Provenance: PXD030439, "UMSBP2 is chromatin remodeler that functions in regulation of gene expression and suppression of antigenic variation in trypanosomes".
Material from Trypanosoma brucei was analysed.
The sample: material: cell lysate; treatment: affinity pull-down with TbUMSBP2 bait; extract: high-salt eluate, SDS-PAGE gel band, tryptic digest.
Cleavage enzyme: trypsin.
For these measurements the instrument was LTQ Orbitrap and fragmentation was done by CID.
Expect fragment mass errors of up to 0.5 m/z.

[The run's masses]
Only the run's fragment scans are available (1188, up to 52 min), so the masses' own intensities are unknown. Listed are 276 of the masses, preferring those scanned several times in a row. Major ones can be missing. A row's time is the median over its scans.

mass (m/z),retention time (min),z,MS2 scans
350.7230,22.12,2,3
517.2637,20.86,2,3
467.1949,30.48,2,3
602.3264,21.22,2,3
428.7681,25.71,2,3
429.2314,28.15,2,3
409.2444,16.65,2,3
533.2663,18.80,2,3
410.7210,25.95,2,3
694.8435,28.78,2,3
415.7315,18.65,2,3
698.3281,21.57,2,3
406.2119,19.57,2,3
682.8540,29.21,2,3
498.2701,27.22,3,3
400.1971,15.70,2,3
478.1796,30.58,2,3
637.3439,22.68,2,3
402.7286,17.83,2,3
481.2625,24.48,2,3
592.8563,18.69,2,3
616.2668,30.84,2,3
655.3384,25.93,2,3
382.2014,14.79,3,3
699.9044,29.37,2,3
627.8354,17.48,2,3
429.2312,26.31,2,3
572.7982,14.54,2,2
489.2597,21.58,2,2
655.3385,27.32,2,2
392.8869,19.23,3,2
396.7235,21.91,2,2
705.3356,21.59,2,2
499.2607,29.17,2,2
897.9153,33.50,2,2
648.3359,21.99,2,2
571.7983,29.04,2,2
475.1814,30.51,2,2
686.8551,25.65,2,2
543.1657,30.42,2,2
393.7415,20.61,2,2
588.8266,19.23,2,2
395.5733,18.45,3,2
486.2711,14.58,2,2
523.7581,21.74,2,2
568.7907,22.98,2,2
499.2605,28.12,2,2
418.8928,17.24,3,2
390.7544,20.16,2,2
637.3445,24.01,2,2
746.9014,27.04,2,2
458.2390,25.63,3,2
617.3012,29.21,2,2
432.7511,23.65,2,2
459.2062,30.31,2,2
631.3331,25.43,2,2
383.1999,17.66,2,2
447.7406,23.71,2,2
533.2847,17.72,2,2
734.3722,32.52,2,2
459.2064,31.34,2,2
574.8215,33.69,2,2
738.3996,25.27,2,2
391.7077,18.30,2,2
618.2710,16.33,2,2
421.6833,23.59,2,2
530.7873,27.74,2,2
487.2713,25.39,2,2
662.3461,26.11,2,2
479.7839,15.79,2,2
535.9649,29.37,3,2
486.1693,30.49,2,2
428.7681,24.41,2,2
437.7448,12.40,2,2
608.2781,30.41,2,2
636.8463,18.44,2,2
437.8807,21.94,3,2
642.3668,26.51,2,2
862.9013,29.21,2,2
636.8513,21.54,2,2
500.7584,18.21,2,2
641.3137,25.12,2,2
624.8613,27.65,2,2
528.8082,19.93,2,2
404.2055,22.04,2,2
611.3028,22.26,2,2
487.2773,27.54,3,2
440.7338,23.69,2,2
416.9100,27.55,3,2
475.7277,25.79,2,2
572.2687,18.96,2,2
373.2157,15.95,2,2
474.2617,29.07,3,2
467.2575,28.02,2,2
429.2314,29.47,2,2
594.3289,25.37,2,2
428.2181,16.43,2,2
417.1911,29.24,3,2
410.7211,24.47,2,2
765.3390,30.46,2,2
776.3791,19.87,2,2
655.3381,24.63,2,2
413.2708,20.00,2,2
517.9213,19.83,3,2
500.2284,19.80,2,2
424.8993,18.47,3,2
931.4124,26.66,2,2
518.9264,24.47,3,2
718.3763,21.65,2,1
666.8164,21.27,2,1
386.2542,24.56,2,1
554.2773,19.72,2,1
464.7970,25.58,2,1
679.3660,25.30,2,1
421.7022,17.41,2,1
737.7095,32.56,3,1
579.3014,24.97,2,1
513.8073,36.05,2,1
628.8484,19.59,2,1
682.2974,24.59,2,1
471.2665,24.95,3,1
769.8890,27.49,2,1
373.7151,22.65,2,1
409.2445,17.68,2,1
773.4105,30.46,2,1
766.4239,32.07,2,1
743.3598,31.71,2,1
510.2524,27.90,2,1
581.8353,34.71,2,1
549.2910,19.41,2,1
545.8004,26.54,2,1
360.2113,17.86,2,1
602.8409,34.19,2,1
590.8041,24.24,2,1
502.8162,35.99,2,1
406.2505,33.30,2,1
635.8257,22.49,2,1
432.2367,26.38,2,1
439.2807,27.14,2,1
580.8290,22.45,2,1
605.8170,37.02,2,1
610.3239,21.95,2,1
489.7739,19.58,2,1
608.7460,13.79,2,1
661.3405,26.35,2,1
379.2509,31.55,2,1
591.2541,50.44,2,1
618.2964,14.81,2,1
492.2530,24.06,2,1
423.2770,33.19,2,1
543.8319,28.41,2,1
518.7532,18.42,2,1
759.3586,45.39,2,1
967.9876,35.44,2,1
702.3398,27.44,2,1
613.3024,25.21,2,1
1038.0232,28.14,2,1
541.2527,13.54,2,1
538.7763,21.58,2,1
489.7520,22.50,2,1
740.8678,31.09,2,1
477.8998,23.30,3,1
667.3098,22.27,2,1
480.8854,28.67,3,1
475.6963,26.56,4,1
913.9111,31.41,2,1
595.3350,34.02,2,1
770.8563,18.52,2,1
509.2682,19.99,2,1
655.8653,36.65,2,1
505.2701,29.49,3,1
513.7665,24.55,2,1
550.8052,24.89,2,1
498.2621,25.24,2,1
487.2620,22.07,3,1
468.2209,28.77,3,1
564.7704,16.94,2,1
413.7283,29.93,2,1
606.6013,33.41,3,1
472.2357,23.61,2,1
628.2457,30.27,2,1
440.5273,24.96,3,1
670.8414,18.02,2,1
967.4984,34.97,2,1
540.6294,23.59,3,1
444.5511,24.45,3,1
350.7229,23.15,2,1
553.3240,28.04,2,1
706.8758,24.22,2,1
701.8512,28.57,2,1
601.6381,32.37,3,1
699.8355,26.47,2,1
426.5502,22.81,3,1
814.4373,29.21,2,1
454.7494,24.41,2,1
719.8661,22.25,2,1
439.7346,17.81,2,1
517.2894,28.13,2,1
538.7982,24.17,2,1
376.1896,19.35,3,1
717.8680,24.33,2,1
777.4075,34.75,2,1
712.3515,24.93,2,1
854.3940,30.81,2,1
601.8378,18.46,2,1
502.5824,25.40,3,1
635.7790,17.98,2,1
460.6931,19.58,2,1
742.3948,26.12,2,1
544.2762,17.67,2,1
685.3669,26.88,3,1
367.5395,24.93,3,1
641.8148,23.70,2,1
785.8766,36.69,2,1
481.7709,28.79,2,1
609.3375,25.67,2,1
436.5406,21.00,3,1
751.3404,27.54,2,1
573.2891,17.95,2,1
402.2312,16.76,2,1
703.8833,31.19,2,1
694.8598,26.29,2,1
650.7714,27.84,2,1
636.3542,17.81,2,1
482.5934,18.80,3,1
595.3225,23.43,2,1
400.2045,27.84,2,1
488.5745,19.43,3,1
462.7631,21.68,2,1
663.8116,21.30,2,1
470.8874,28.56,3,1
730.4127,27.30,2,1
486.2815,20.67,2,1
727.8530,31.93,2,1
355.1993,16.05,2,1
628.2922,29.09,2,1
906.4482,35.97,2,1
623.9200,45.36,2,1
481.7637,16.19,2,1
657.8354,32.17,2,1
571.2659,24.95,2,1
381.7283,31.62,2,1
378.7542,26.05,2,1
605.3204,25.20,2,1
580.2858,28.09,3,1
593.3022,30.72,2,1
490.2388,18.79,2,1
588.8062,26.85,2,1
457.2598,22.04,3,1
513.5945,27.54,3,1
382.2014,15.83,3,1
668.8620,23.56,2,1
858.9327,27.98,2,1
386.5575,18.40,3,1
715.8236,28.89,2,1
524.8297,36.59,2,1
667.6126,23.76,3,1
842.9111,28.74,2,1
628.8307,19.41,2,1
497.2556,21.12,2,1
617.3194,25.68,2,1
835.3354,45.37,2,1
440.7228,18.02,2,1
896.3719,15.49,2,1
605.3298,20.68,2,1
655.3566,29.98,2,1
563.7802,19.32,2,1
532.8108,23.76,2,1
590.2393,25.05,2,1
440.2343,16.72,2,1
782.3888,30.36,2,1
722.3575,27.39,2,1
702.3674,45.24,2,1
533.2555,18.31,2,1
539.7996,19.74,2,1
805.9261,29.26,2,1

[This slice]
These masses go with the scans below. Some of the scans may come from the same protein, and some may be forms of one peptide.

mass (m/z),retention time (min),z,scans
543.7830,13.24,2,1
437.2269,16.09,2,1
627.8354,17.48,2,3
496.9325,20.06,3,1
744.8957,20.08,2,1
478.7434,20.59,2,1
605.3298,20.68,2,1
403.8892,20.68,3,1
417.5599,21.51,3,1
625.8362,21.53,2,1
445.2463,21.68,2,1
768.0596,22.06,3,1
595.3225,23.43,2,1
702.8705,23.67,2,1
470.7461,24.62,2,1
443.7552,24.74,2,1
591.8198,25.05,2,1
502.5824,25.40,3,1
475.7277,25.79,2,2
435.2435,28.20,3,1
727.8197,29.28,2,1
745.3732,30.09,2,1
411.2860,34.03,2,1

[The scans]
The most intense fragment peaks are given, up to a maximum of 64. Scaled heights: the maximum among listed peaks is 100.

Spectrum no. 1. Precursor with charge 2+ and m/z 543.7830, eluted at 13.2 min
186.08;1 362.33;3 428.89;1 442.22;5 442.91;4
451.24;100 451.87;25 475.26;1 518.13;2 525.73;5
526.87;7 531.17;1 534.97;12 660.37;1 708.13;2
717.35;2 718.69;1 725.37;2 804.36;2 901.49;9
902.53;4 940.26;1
Best candidate: ANPSGGQLSQK
Match probability: 99%
Also possible: none
Source protein: Protein phosphatase 2C, putative (Tb11.03.0390, Q387H4)
Fragment ions: y3 +SQK = 362.33; y4 +L = 475.26; y7 +GGQ = 717.35; y9 +PS = 901.49; y9++ = 451.24; b2 +AN = 186.08; b8 = 725.37; y9-H2O++ = 442.22; parent-H2O++ = 534.97; y9 isotope = 902.53

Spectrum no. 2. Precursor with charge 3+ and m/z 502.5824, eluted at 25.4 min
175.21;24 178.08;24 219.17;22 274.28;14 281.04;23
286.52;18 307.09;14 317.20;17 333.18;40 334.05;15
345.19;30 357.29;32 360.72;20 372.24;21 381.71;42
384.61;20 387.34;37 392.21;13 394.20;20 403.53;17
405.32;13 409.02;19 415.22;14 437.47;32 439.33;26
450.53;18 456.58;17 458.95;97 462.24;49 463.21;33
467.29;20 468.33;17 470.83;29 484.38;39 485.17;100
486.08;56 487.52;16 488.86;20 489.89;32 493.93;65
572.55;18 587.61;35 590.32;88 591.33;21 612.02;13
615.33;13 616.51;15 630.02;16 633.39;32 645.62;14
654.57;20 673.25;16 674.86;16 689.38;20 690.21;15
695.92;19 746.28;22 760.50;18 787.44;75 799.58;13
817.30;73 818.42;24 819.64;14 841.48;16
Best candidate: VDGM(ox)DVLAVQEGTR
Match probability: 99%
Also possible: none
Source protein: pyruvate dehydrogenase (acetyl-transferring) (Tb10.389.0890, Q388X3)
Fragment ions: y1 +R = 175.21; y3 +GT = 333.18; y4 +E = 462.24; y5 +Q = 590.32; y6 +V = 689.38; y7 +A = 760.50; y8++ +L = 437.47; b6 = 633.39; b7 +L = 746.28; b8 +A = 817.30; b9++ +V = 458.95; b11++ +QE = 587.61; y5 isotope = 591.33; b8 isotope = 818.42

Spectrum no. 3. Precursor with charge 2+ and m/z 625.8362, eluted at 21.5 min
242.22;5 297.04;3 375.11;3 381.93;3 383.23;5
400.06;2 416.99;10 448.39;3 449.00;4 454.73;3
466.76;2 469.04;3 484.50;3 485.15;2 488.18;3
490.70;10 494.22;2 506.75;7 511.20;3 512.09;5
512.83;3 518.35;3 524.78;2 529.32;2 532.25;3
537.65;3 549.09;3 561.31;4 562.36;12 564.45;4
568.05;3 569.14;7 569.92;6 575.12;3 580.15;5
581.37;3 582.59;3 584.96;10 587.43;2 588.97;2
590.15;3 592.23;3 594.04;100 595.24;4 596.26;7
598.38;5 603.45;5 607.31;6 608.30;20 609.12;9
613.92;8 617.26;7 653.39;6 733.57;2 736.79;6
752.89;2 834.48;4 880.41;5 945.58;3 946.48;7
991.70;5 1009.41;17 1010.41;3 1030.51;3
Best candidate: IKENLAM(ox)M(ox)IR
Match probability: 99%
Also possible: none
Source protein: pyruvate dehydrogenase (acetyl-transferring) (Tb10.389.0890, Q388X3)
Fragment ions: y5 = 653.39; y7 +NL = 880.41; y8 +E = 1009.41; b2 +IK = 242.22; b4 +EN = 485.15; b5 +L = 598.38; b8-NH3 = 946.48; y8 isotope = 1010.41

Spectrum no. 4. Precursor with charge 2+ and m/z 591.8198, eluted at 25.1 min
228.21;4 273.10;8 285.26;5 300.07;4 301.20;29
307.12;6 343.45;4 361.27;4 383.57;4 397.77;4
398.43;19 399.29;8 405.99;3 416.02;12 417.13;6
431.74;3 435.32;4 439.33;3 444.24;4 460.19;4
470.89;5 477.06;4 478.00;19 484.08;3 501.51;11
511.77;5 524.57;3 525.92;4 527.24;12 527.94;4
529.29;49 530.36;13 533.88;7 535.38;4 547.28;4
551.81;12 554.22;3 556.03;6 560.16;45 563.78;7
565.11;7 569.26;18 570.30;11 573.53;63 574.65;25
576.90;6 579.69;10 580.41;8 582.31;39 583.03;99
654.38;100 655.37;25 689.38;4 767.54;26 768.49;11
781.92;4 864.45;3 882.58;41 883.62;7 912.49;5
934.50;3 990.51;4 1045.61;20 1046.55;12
Best candidate: HYDIPITPAR
Match probability: 99%
Also possible: none
Source protein: Paraflagellar rod component (Tb10.6k15.0140, Q389W3)
Fragment ions: y4 = 444.24; y6 +PI = 654.38; y7 +I = 767.54; y8 +D = 882.58; y9 +Y = 1045.61; b2 +HY = 301.20; b4 +DI = 529.29; y2-H2O = 228.21; y8-H2O = 864.45; b9-H2O = 990.51; a2 = 273.10; parent-H2O++ = 583.03; b4 isotope = 530.36; y6 isotope = 655.37; y7 isotope = 768.49; y8 isotope = 883.62; y9 isotope = 1046.55

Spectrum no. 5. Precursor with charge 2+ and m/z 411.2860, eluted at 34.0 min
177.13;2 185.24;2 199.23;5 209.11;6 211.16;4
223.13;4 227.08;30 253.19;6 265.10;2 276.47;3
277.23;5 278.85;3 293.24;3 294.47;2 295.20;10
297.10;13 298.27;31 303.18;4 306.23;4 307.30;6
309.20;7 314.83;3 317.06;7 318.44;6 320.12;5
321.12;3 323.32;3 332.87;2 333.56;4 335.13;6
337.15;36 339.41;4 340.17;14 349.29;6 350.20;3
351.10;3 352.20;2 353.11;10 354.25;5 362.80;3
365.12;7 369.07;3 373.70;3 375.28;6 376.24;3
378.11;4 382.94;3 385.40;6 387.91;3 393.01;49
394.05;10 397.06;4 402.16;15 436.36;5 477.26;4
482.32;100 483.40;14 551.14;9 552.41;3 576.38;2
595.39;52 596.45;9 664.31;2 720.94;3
Best candidate: LILPPLR
Match probability: 85%
Also possible: none
Source protein: Uncharacterized protein (Tb05.26K5.330, Q57ZW3)
Fragment ions: y3 +PLR = 385.40; y4 +P = 482.32; y5 +L = 595.39; y5++ = 298.27; b2 +LI = 227.08; b3 +L = 340.17; b2-H2O = 209.11; a2 = 199.23; parent-H2O++ = 402.16; y4 isotope = 483.40; y5 isotope = 596.45

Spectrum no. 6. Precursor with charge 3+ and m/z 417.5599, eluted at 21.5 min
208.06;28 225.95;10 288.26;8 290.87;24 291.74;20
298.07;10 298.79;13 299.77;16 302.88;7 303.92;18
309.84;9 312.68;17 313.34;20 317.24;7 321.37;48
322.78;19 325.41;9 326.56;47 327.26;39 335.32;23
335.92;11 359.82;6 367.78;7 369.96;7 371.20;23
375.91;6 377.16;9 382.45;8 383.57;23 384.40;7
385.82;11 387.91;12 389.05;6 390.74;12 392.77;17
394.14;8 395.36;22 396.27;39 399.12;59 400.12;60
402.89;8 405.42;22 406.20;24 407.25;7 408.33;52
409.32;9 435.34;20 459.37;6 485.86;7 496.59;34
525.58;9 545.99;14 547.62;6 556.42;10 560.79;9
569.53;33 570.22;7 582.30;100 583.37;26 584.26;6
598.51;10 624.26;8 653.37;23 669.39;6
Best candidate: IKENLAM(ox)M(ox)IR
Match probability: 99%
Also possible: none
Source protein: pyruvate dehydrogenase (acetyl-transferring) (Tb10.389.0890, Q388X3)
Fragment ions: y2 +IR = 288.26; y3 +M(ox) = 435.34; y4 +M(ox) = 582.30; y5 +A = 653.37; y5++ = 327.26; y9++ = 569.53; b3 +IKE = 371.20; b5 +NL = 598.51; b5++ = 299.77; b6 +A = 669.39; b6++ = 335.32; y4 isotope = 583.37

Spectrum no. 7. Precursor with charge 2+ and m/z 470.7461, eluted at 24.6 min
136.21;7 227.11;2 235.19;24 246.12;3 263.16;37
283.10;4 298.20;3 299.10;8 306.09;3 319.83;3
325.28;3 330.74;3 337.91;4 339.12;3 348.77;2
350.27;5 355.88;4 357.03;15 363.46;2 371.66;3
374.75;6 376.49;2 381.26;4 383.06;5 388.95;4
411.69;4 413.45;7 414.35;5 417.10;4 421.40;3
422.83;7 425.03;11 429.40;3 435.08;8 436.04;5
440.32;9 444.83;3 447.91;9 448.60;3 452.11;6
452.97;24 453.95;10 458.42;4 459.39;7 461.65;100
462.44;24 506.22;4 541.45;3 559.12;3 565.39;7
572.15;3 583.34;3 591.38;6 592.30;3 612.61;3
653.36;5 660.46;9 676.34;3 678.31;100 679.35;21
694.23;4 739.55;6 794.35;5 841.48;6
Best candidate: VYSLMAEK
Match probability: 85%
Also possible: none
Source protein: Protein phosphatase 2C, putative (Tb11.03.0390, Q387H4)
Fragment ions: y5 = 591.38; y6 +S = 678.31; y7 +Y = 841.48; b2 +VY = 263.16; b3 +S = 350.27; b7 = 794.35; y6-H2O = 660.46; a2 = 235.19; parent-H2O++ = 461.65; imm(Y) = 136.21; y6 isotope = 679.35

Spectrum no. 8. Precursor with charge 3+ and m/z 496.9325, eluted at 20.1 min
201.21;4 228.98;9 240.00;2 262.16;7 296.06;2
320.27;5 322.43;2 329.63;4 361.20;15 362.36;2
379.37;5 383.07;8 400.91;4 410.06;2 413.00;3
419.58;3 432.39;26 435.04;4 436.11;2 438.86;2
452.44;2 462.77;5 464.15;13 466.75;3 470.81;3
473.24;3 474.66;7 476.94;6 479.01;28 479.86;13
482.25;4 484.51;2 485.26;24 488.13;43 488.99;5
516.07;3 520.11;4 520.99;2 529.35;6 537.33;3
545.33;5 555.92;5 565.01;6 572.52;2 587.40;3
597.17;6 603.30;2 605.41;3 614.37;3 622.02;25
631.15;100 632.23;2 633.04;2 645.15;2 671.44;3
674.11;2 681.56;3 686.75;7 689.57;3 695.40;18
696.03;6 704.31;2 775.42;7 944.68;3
Best candidate: VESNRVDGSLAVSR
Match probability: 99%
Also possible: none
Source protein: Protein phosphatase 2C, putative (Tb11.03.0390, Q387H4)
Fragment ions: y2 +SR = 262.16; y3 +V = 361.20; y4 +A = 432.39; y5 +L = 545.33; y11++ = 587.40; y12++ +S = 631.15; y13++ +E = 695.40; b2 +VE = 228.98; b10++ = 529.35; y12-H2O++ = 622.02; a2 = 201.21; y3 isotope = 362.36

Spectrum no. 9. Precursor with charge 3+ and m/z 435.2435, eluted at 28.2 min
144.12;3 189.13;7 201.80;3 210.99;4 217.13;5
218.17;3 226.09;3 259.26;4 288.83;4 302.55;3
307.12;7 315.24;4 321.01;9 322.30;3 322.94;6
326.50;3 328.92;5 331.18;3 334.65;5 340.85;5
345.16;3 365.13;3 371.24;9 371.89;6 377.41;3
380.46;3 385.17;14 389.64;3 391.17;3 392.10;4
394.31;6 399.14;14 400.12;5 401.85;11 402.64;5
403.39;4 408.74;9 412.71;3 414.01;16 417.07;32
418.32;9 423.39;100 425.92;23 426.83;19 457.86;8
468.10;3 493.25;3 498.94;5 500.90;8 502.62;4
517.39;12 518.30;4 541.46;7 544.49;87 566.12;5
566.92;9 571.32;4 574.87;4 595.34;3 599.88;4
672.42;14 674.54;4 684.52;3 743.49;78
Best candidate: DTSIKEIDAALK
Match probability: 99%
Also possible: none
Source protein: Glyceraldehyde-3-phosphate dehydrogenase, glycosomal (P22512)
Fragment ions: y3 +ALK = 331.18; y5 +DA = 517.39; y9++ = 500.90; y10++ +S = 544.49; b2 +DT = 217.13; b4 +SI = 417.07; y7-H2O++ = 371.24; b4-H2O = 399.14; y4-NH3 or b7-H2O++ = 385.17; b4-H2O isotope = 400.12; y5 isotope = 518.30

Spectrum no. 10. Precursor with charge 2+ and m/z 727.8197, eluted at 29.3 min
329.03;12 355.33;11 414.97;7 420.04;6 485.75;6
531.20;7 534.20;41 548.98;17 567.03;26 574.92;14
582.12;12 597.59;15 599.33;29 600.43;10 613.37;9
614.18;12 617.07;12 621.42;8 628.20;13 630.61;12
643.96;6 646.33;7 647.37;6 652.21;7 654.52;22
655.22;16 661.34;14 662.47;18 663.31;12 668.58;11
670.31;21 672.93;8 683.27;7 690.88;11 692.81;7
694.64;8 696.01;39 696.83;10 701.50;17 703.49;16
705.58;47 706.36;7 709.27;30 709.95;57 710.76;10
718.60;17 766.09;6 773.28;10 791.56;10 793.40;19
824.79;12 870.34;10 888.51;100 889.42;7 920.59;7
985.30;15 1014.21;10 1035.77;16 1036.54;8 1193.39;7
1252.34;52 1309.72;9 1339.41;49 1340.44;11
Best candidate: DGC(cam)SFPEKPSFSP
Match probability: 98%
Also possible: none
Source protein: Adenosine kinase (Tb06.4M18.780, Q584S0)
Fragment ions: y5 = 534.20; y6 +K = 662.47; y7 +E = 791.56; y8 +P = 888.51; y12 = 1339.41; b4 = 420.04; b5 +F = 567.03; b7 +PE = 793.40; b11 = 1252.34; y7-H2O = 773.28; y8-H2O = 870.34; b5-H2O = 548.98; b6-H2O = 646.33; y12++ or b12++ = 670.31; parent-H2O++ = 718.60; y8 isotope = 889.42; y12 isotope = 1340.44

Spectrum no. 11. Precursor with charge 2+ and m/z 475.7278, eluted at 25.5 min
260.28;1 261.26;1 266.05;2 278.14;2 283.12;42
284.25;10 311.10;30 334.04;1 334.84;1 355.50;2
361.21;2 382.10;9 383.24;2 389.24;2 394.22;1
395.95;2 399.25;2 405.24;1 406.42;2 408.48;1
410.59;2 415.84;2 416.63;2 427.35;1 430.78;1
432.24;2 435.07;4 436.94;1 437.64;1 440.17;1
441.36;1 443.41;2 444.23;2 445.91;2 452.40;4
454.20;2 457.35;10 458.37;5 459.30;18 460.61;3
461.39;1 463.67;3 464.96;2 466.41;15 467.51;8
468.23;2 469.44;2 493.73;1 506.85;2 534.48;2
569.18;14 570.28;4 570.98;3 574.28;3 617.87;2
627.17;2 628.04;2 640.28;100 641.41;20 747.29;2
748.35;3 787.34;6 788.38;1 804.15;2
Best candidate: YFAYQMK
Match probability: 99%
Also possible: none
Source protein: Glyceraldehyde-3-phosphate dehydrogenase, glycosomal (P22512)
Fragment ions: y4 = 569.18; y5 +A = 640.28; b2 +YF = 311.10; b3 +A = 382.10; y3-NH3 = 389.24; a2 = 283.12; b3 isotope = 383.24; y4 isotope = 570.28; y5 isotope = 641.41

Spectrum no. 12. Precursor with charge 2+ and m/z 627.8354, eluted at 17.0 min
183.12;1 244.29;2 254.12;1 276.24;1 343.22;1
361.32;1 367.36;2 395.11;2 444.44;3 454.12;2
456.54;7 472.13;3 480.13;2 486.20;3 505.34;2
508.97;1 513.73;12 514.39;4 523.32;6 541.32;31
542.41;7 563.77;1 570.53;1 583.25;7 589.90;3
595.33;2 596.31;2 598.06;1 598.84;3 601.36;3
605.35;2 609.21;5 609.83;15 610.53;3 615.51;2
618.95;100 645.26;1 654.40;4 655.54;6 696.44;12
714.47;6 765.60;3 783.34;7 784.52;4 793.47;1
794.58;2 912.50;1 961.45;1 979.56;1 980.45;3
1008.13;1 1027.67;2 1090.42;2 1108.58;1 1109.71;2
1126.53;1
Best candidate: EVDKELPPAEK
Match probability: 99%
Also possible: none
Source protein: pyruvate dehydrogenase (acetyl-transferring) (Tb10.389.0890, Q388X3)
Fragment ions: y5 = 541.32; y6 +L = 654.40; y8++ +KE = 456.54; y9++ +D = 513.73; b4 = 472.13; b5 +E = 601.36; b6 +L = 714.47; y5-H2O = 523.32; y7-H2O = 765.60; b5-H2O = 583.25; b6-H2O = 696.44; b10-H2O = 1090.42; parent-H2O++ = 618.95; y5 isotope = 542.41

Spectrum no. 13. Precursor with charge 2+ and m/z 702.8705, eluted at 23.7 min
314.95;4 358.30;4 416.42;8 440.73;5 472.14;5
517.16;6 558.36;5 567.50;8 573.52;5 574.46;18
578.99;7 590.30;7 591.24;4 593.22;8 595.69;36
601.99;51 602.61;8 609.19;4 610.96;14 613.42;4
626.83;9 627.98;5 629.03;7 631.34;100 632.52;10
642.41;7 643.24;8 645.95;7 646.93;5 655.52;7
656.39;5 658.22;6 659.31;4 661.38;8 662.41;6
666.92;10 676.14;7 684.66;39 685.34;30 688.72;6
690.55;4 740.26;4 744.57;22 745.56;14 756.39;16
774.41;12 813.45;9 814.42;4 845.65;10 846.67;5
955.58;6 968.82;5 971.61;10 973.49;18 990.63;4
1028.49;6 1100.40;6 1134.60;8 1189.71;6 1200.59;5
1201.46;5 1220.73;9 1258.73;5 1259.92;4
Best candidate: IASC(cam)QTLGGTGALR
Match probability: 99%
Also possible: none
Source protein: aspartate transaminase (Tb11.02.2740, Q385Q9)
Fragment ions: y4 = 416.42; y6 +GT = 574.46; y7 +G = 631.34; y8 +L = 744.57; y9 +T = 845.65; y10 +Q = 973.49; y11++ +C(cam) = 567.50; y12 +S = 1220.73; y12++ = 610.96; b6 = 661.38; b7 +L = 774.41; y7-H2O = 613.42; y10-H2O = 955.58; y12-H2O++ = 601.99; b7-H2O = 756.39; b8-H2O = 813.45; b10-H2O = 971.61; y7 isotope = 632.52; y9 isotope = 846.67

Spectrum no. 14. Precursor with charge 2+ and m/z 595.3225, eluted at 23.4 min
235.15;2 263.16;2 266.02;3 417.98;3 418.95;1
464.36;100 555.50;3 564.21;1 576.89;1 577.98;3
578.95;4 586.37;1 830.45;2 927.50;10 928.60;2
Best candidate: YVPGGSGLNVAR
Match probability: 60%
Also possible: none
Source protein: Adenosine kinase (Tb06.4M18.780, Q584S0), if the peptide is right
Fragment ions: y10 = 927.50; y10++ = 464.36; b2 +YV = 263.16; y5-NH3 = 555.50; a2 = 235.15; y10 isotope = 928.60

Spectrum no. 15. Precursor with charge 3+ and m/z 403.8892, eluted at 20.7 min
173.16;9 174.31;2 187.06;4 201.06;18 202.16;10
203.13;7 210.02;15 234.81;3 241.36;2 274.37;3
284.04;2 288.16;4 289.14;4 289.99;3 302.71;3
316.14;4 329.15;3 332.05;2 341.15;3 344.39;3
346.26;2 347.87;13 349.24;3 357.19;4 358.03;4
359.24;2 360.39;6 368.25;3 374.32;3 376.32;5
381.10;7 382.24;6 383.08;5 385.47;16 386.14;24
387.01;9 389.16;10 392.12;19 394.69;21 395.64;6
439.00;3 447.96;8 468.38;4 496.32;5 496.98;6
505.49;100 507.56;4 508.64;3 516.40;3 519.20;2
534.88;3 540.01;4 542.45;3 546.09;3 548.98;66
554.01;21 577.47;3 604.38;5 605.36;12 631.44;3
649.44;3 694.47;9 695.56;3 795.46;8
Best candidate: LSDVTPEHLAK
Match probability: 99%
Also possible: none
Source protein: 3-hydroxyisobutyryl-CoA hydrolase (Tb11.01.8200, Q381D8)
Fragment ions: y4 = 468.38; y6 +PE = 694.47; y6++ = 347.87; y7 +T = 795.46; y8++ +V = 447.96; y9++ +D = 505.49; y10++ +S = 548.98; b2 +LS = 201.06; b3 +D = 316.14; b5 +VT = 516.40; a2 = 173.16; a3 = 288.16; y6 isotope = 695.56

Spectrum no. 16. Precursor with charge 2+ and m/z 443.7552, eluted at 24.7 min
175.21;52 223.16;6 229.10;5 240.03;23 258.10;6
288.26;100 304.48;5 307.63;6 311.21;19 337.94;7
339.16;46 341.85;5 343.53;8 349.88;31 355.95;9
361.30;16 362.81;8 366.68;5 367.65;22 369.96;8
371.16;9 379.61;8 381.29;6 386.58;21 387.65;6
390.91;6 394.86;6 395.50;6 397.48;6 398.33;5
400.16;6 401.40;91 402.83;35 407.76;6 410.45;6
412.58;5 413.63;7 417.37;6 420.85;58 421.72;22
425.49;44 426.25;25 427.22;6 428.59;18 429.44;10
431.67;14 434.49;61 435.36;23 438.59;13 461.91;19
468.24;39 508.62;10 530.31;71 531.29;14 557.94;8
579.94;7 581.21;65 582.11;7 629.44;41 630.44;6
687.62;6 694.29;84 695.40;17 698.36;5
Best candidate: EQVELLR
Match probability: 95%
Also possible: none
Source protein: aspartate transaminase (Tb11.02.2740, Q385Q9)
Fragment ions: y1 +R = 175.21; y2 +L = 288.26; y3 +L = 401.40; y4 +E = 530.31; y5 +V = 629.44; b2 +EQ = 258.10; b3-H2O = 339.16; b4-H2O = 468.24; y4 isotope = 531.29; y5 isotope = 630.44

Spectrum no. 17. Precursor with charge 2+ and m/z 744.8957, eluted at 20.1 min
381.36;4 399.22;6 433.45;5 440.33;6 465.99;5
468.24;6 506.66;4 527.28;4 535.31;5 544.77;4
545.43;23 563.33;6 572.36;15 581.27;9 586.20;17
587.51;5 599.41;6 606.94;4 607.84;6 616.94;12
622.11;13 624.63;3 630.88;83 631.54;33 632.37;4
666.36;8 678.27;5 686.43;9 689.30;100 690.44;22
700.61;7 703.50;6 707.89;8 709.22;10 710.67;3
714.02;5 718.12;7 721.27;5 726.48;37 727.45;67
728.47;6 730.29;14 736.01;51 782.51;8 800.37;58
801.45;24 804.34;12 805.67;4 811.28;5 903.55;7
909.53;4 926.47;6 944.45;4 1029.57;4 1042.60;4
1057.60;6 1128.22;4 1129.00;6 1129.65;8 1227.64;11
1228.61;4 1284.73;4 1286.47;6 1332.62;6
Best candidate: VESNRVDGSLAVSR
Match probability: 99%
Also possible: none
Source protein: Protein phosphatase 2C, putative (Tb11.03.0390, Q387H4)
Fragment ions: y5 = 545.43; y6 +S = 632.37; y7 +G = 689.30; y8 +D = 804.34; y9 +V = 903.55; y12++ +SNR = 630.88; b5 = 586.20; b7 +VD = 800.37; b9 +GS = 944.45; b10 +L = 1057.60; b12 +AV = 1227.64; y5-H2O = 527.28; y10-NH3 = 1042.60; y13-H2O++ = 686.43; b9-H2O = 926.47; parent-H2O++ = 736.01; y7 isotope = 690.44; b7 isotope = 801.45; b12 isotope = 1228.61

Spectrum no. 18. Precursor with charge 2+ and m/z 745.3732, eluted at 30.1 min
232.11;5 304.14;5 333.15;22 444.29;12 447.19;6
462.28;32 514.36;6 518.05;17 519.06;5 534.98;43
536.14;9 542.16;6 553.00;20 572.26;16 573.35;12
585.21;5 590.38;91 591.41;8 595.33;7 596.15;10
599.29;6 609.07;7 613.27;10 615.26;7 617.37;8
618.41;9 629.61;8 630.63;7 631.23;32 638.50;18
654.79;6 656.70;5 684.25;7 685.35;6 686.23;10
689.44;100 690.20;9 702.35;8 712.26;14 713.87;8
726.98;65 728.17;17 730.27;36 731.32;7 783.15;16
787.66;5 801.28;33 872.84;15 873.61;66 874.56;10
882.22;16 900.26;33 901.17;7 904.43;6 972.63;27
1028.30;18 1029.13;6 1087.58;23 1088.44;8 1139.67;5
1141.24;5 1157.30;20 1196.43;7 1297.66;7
Against scan 2, this peptide measures about 15.99 Da lighter. Shared peaks include that scan's y3, y4, y5 and y6. Shifted by that mass: scan 2's b6 to 617.37, b7 to 730.27, b8 to 801.28.
Best candidate: VDGMDVLAVQEGTR
Match probability: 99%
Also possible: none
Source protein: pyruvate dehydrogenase (acetyl-transferring) (Tb10.389.0890, Q388X3)
Fragment ions: y3 +GTR = 333.15; y4 +E = 462.28; y5 +Q = 590.38; y6 +V = 689.44; y8 +LA = 873.61; y9 +V = 972.63; y10 +D = 1087.58; y12++ +GM = 638.50; b5 = 518.05; b6 +V = 617.37; b7 +L = 730.27; b8 +A = 801.28; b9 +V = 900.26; b10 +Q = 1028.30; b11 +E = 1157.30; y4-H2O = 444.29; y5-H2O = 572.26; b6-H2O = 599.29; b7-H2O = 712.26; b8-H2O = 783.15; b9-H2O = 882.22; b11-H2O = 1139.67; b12-H2O = 1196.43; b13-H2O = 1297.66; a7 = 702.35; b5 isotope = 519.06; y5 isotope = 591.41; b7 isotope = 731.32; y8 isotope = 874.56; b9 isotope = 901.17; b10 isotope = 1029.13; y10 isotope = 1088.44

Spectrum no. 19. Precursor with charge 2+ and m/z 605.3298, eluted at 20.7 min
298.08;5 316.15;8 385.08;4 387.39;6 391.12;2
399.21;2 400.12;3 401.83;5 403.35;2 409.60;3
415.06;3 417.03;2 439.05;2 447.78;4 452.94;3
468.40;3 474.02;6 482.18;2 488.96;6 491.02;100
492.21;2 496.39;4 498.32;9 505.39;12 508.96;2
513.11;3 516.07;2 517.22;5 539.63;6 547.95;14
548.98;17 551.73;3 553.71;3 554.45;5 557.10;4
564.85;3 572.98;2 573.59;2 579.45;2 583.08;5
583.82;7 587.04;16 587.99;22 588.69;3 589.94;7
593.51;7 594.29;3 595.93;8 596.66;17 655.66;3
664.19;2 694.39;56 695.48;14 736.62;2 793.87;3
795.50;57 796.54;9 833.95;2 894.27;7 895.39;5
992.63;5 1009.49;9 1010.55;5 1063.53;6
Same neutral mass as scan 15, at another charge and at about the same time. Shared peaks include scan 15's b3, y4, y6, y7, y8++, y9++ and y10++.
Best candidate: LSDVTPEHLAK
Match probability: 99%
Also possible: none
Source protein: 3-hydroxyisobutyryl-CoA hydrolase (Tb11.01.8200, Q381D8)
Fragment ions: y4 = 468.40; y6 +PE = 694.39; y7 +T = 795.50; y8++ +V = 447.78; y9 +D = 1009.49; y9++ = 505.39; y10++ +S = 548.98; b3 +LSD = 316.15; b10 = 1063.53; b3-H2O = 298.08; b5-H2O = 498.32; y6 isotope = 695.48; y7 isotope = 796.54; y9 isotope = 1010.55

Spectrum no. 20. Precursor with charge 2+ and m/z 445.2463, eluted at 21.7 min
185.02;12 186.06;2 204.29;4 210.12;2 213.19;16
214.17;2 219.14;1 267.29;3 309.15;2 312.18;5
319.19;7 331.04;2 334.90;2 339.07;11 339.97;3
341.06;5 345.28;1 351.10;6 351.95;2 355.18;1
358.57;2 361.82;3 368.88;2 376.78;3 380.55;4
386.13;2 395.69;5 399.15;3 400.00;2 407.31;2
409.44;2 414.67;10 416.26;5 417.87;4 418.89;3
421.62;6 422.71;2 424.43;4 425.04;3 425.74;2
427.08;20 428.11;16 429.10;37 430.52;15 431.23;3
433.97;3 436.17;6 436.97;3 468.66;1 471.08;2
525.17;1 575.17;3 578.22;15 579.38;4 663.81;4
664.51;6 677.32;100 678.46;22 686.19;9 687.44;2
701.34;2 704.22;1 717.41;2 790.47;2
Best candidate: VLVC(cam)VDGK
Match probability: 99%
Also possible: none
Source protein: Protein phosphatase 2C, putative (Tb11.03.0390, Q387H4)
Fragment ions: y2 +GK = 204.29; y3 +D = 319.19; y5 +C(cam)V = 578.22; y6 +V = 677.32; y6++ = 339.07; b2 +VL = 213.19; b3 +V = 312.18; b6 +C(cam)VD = 686.19; a2 = 185.02; y5 isotope = 579.38; y6 isotope = 678.46

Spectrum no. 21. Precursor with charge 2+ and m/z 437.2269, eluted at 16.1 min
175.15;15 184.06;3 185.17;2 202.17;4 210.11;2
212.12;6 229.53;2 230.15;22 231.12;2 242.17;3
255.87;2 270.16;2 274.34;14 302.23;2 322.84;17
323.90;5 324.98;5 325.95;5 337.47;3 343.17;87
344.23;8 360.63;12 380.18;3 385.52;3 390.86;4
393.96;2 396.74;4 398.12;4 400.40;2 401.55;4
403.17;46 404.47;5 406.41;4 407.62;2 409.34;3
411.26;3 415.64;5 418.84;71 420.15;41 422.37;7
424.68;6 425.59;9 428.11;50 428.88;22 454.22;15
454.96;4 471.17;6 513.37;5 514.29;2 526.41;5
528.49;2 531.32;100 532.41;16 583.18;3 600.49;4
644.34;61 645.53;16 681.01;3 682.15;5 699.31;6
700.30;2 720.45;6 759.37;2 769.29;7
Best candidate: NDIQEVR
Match probability: 99%
Also possible: none
Source protein: pyruvate dehydrogenase (acetyl-transferring) (Tb10.389.0890, Q388X3)
Fragment ions: y1 +R = 175.15; y2 +V = 274.34; y3 +E = 403.17; y4 +Q = 531.32; y5 +I = 644.34; y5++ = 322.84; y6 +D = 759.37; b2 +ND = 230.15; b3 +I = 343.17; b4 +Q = 471.17; b6 +EV = 699.31; y4-H2O = 513.37; b2-H2O = 212.12; b4-NH3 = 454.22; a2 = 202.17; parent-H2O++ = 428.11; y4 isotope = 532.41; y5 isotope = 645.53; b6 isotope = 700.30

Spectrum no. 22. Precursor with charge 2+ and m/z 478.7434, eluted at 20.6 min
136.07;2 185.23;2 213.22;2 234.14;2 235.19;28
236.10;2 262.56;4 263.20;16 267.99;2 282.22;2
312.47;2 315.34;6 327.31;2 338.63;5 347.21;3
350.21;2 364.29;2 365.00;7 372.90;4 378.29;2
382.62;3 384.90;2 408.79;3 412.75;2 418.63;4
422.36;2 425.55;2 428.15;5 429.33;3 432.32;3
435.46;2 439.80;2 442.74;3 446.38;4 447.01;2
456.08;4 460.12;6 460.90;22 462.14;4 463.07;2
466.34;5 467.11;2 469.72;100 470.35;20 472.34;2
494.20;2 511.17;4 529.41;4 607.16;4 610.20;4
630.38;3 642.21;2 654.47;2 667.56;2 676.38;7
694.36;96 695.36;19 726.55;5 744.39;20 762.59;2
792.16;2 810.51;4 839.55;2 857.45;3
Against scan 7, the neutral mass is about 15.99 Da heavier. The peaks in common include scan 7's b2 and b3. Shifted by that mass: scan 7's b7 to 810.51, y6 to 694.36, y7 to 857.45.
Best candidate: VYSLM(ox)AEK
Match probability: 98%
Also possible: none
Source protein: Protein phosphatase 2C, putative (Tb11.03.0390, Q387H4)
Fragment ions: y3 +AEK = 347.21; y4 +M(ox) = 494.20; y6 +SL = 694.36; y7 +Y = 857.45; b2 +VY = 263.20; b3 +S = 350.21; b5 +LM(ox) = 610.20; b7 +AE = 810.51; y6-H2O = 676.38; y7-H2O = 839.55; a2 = 235.19; parent-H2O++ = 469.72; y6 isotope = 695.36

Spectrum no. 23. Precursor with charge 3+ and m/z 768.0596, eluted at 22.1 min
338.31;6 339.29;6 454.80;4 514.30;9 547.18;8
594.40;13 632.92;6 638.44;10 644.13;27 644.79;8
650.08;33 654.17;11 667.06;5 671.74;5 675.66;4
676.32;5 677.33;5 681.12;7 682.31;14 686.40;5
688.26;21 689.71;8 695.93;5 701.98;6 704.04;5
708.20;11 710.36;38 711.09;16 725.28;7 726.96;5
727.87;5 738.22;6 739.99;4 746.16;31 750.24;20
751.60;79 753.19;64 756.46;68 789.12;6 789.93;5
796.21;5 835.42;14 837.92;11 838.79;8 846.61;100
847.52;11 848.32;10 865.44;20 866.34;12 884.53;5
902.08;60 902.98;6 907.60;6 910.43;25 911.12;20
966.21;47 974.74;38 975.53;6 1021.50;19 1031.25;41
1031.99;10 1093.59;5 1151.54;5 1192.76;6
Best candidate: QLLQQNSAPTEADASASESVKK
Match probability: 99%
Also possible: none
Source protein: 40K U2 snRNP protein (U2_40K, Q04622)
Fragment ions: y8 = 835.42; y10 +DA = 1021.50; y14++ = 710.36; y15++ +A = 746.16; y17++ +NS = 846.61; y18++ +Q = 910.43; y19++ +Q = 974.74; y19+++ = 650.08; y20++ +L = 1031.25; b5-NH3 = 594.40; b8-H2O = 865.44; b8-H2O isotope = 866.34

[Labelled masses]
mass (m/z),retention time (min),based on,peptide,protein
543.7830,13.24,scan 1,ANPSGGQLSQK,"Protein phosphatase 2C, putative (Q387H4)"
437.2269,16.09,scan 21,NDIQEVR,pyruvate dehydrogenase (acetyl-transferring) (Q388X3)
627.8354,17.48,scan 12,EVDKELPPAEK,pyruvate dehydrogenase (acetyl-transferring) (Q388X3)
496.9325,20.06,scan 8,VESNRVDGSLAVSR,"Protein phosphatase 2C, putative (Q387H4)"
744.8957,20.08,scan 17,VESNRVDGSLAVSR,"Protein phosphatase 2C, putative (Q387H4)"
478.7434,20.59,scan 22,VYSLM(ox)AEK,"Protein phosphatase 2C, putative (Q387H4)"
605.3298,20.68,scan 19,LSDVTPEHLAK,3-hydroxyisobutyryl-CoA hydrolase (Q381D8)
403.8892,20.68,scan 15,LSDVTPEHLAK,3-hydroxyisobutyryl-CoA hydrolase (Q381D8)
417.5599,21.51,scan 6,IKENLAM(ox)M(ox)IR,pyruvate dehydrogenase (acetyl-transferring) (Q388X3)
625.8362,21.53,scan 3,IKENLAM(ox)M(ox)IR,pyruvate dehydrogenase (acetyl-transferring) (Q388X3)
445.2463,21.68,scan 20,VLVC(cam)VDGK,"Protein phosphatase 2C, putative (Q387H4)"
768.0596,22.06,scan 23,QLLQQNSAPTEADASASESVKK,40K U2 snRNP protein (Q04622)
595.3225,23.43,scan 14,YVPGGSGLNVAR (uncertain),"Tb06.4M18.780, if the peptide is right"
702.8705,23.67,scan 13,IASC(cam)QTLGGTGALR,aspartate transaminase (Q385Q9)
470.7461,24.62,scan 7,VYSLMAEK,"Protein phosphatase 2C, putative (Q387H4)"
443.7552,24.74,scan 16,EQVELLR,aspartate transaminase (Q385Q9)
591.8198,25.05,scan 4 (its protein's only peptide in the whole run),HYDIPITPAR,Paraflagellar rod component (Q389W3) (rests on one peptide)
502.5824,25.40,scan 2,VDGM(ox)DVLAVQEGTR,pyruvate dehydrogenase (acetyl-transferring) (Q388X3)
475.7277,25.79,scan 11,YFAYQMK,"Glyceraldehyde-3-phosphate dehydrogenase, glycosomal (P22512)"
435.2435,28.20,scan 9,DTSIKEIDAALK,"Glyceraldehyde-3-phosphate dehydrogenase, glycosomal (P22512)"
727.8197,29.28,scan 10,DGC(cam)SFPEKPSFSP,Tb06.4M18.780
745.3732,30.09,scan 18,VDGMDVLAVQEGTR,pyruvate dehydrogenase (acetyl-transferring) (Q388X3)
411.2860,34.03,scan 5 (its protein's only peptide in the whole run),LILPPLR,Tb05.26K5.330 (rests on one peptide)

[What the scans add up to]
- Scans 1, 7, 8, 17, 20 and 22: 4 peptides of Protein phosphatase 2C, putative (Tb11.03.0390, Q387H4). These scans cover residues 132-139, 165-178, 187-197 and 305-312 of its 408 residues.
- Scans 2, 3, 6, 12, 18 and 21: 4 peptides of pyruvate dehydrogenase (acetyl-transferring) (Tb10.389.0890, Q388X3). These scans cover residues 47-56, 245-258, 296-302 and 336-346 of its 378 residues.
- Scans 9 and 11: 2 peptides of Glyceraldehyde-3-phosphate dehydrogenase, glycosomal (P22512). These scans cover residues 45-51 and 267-278 of its 359 residues.
- Scans 13 and 16: 2 peptides of aspartate transaminase (Tb11.02.2740, Q385Q9). These scans cover residues 84-97 and 347-353 of its 388 residues.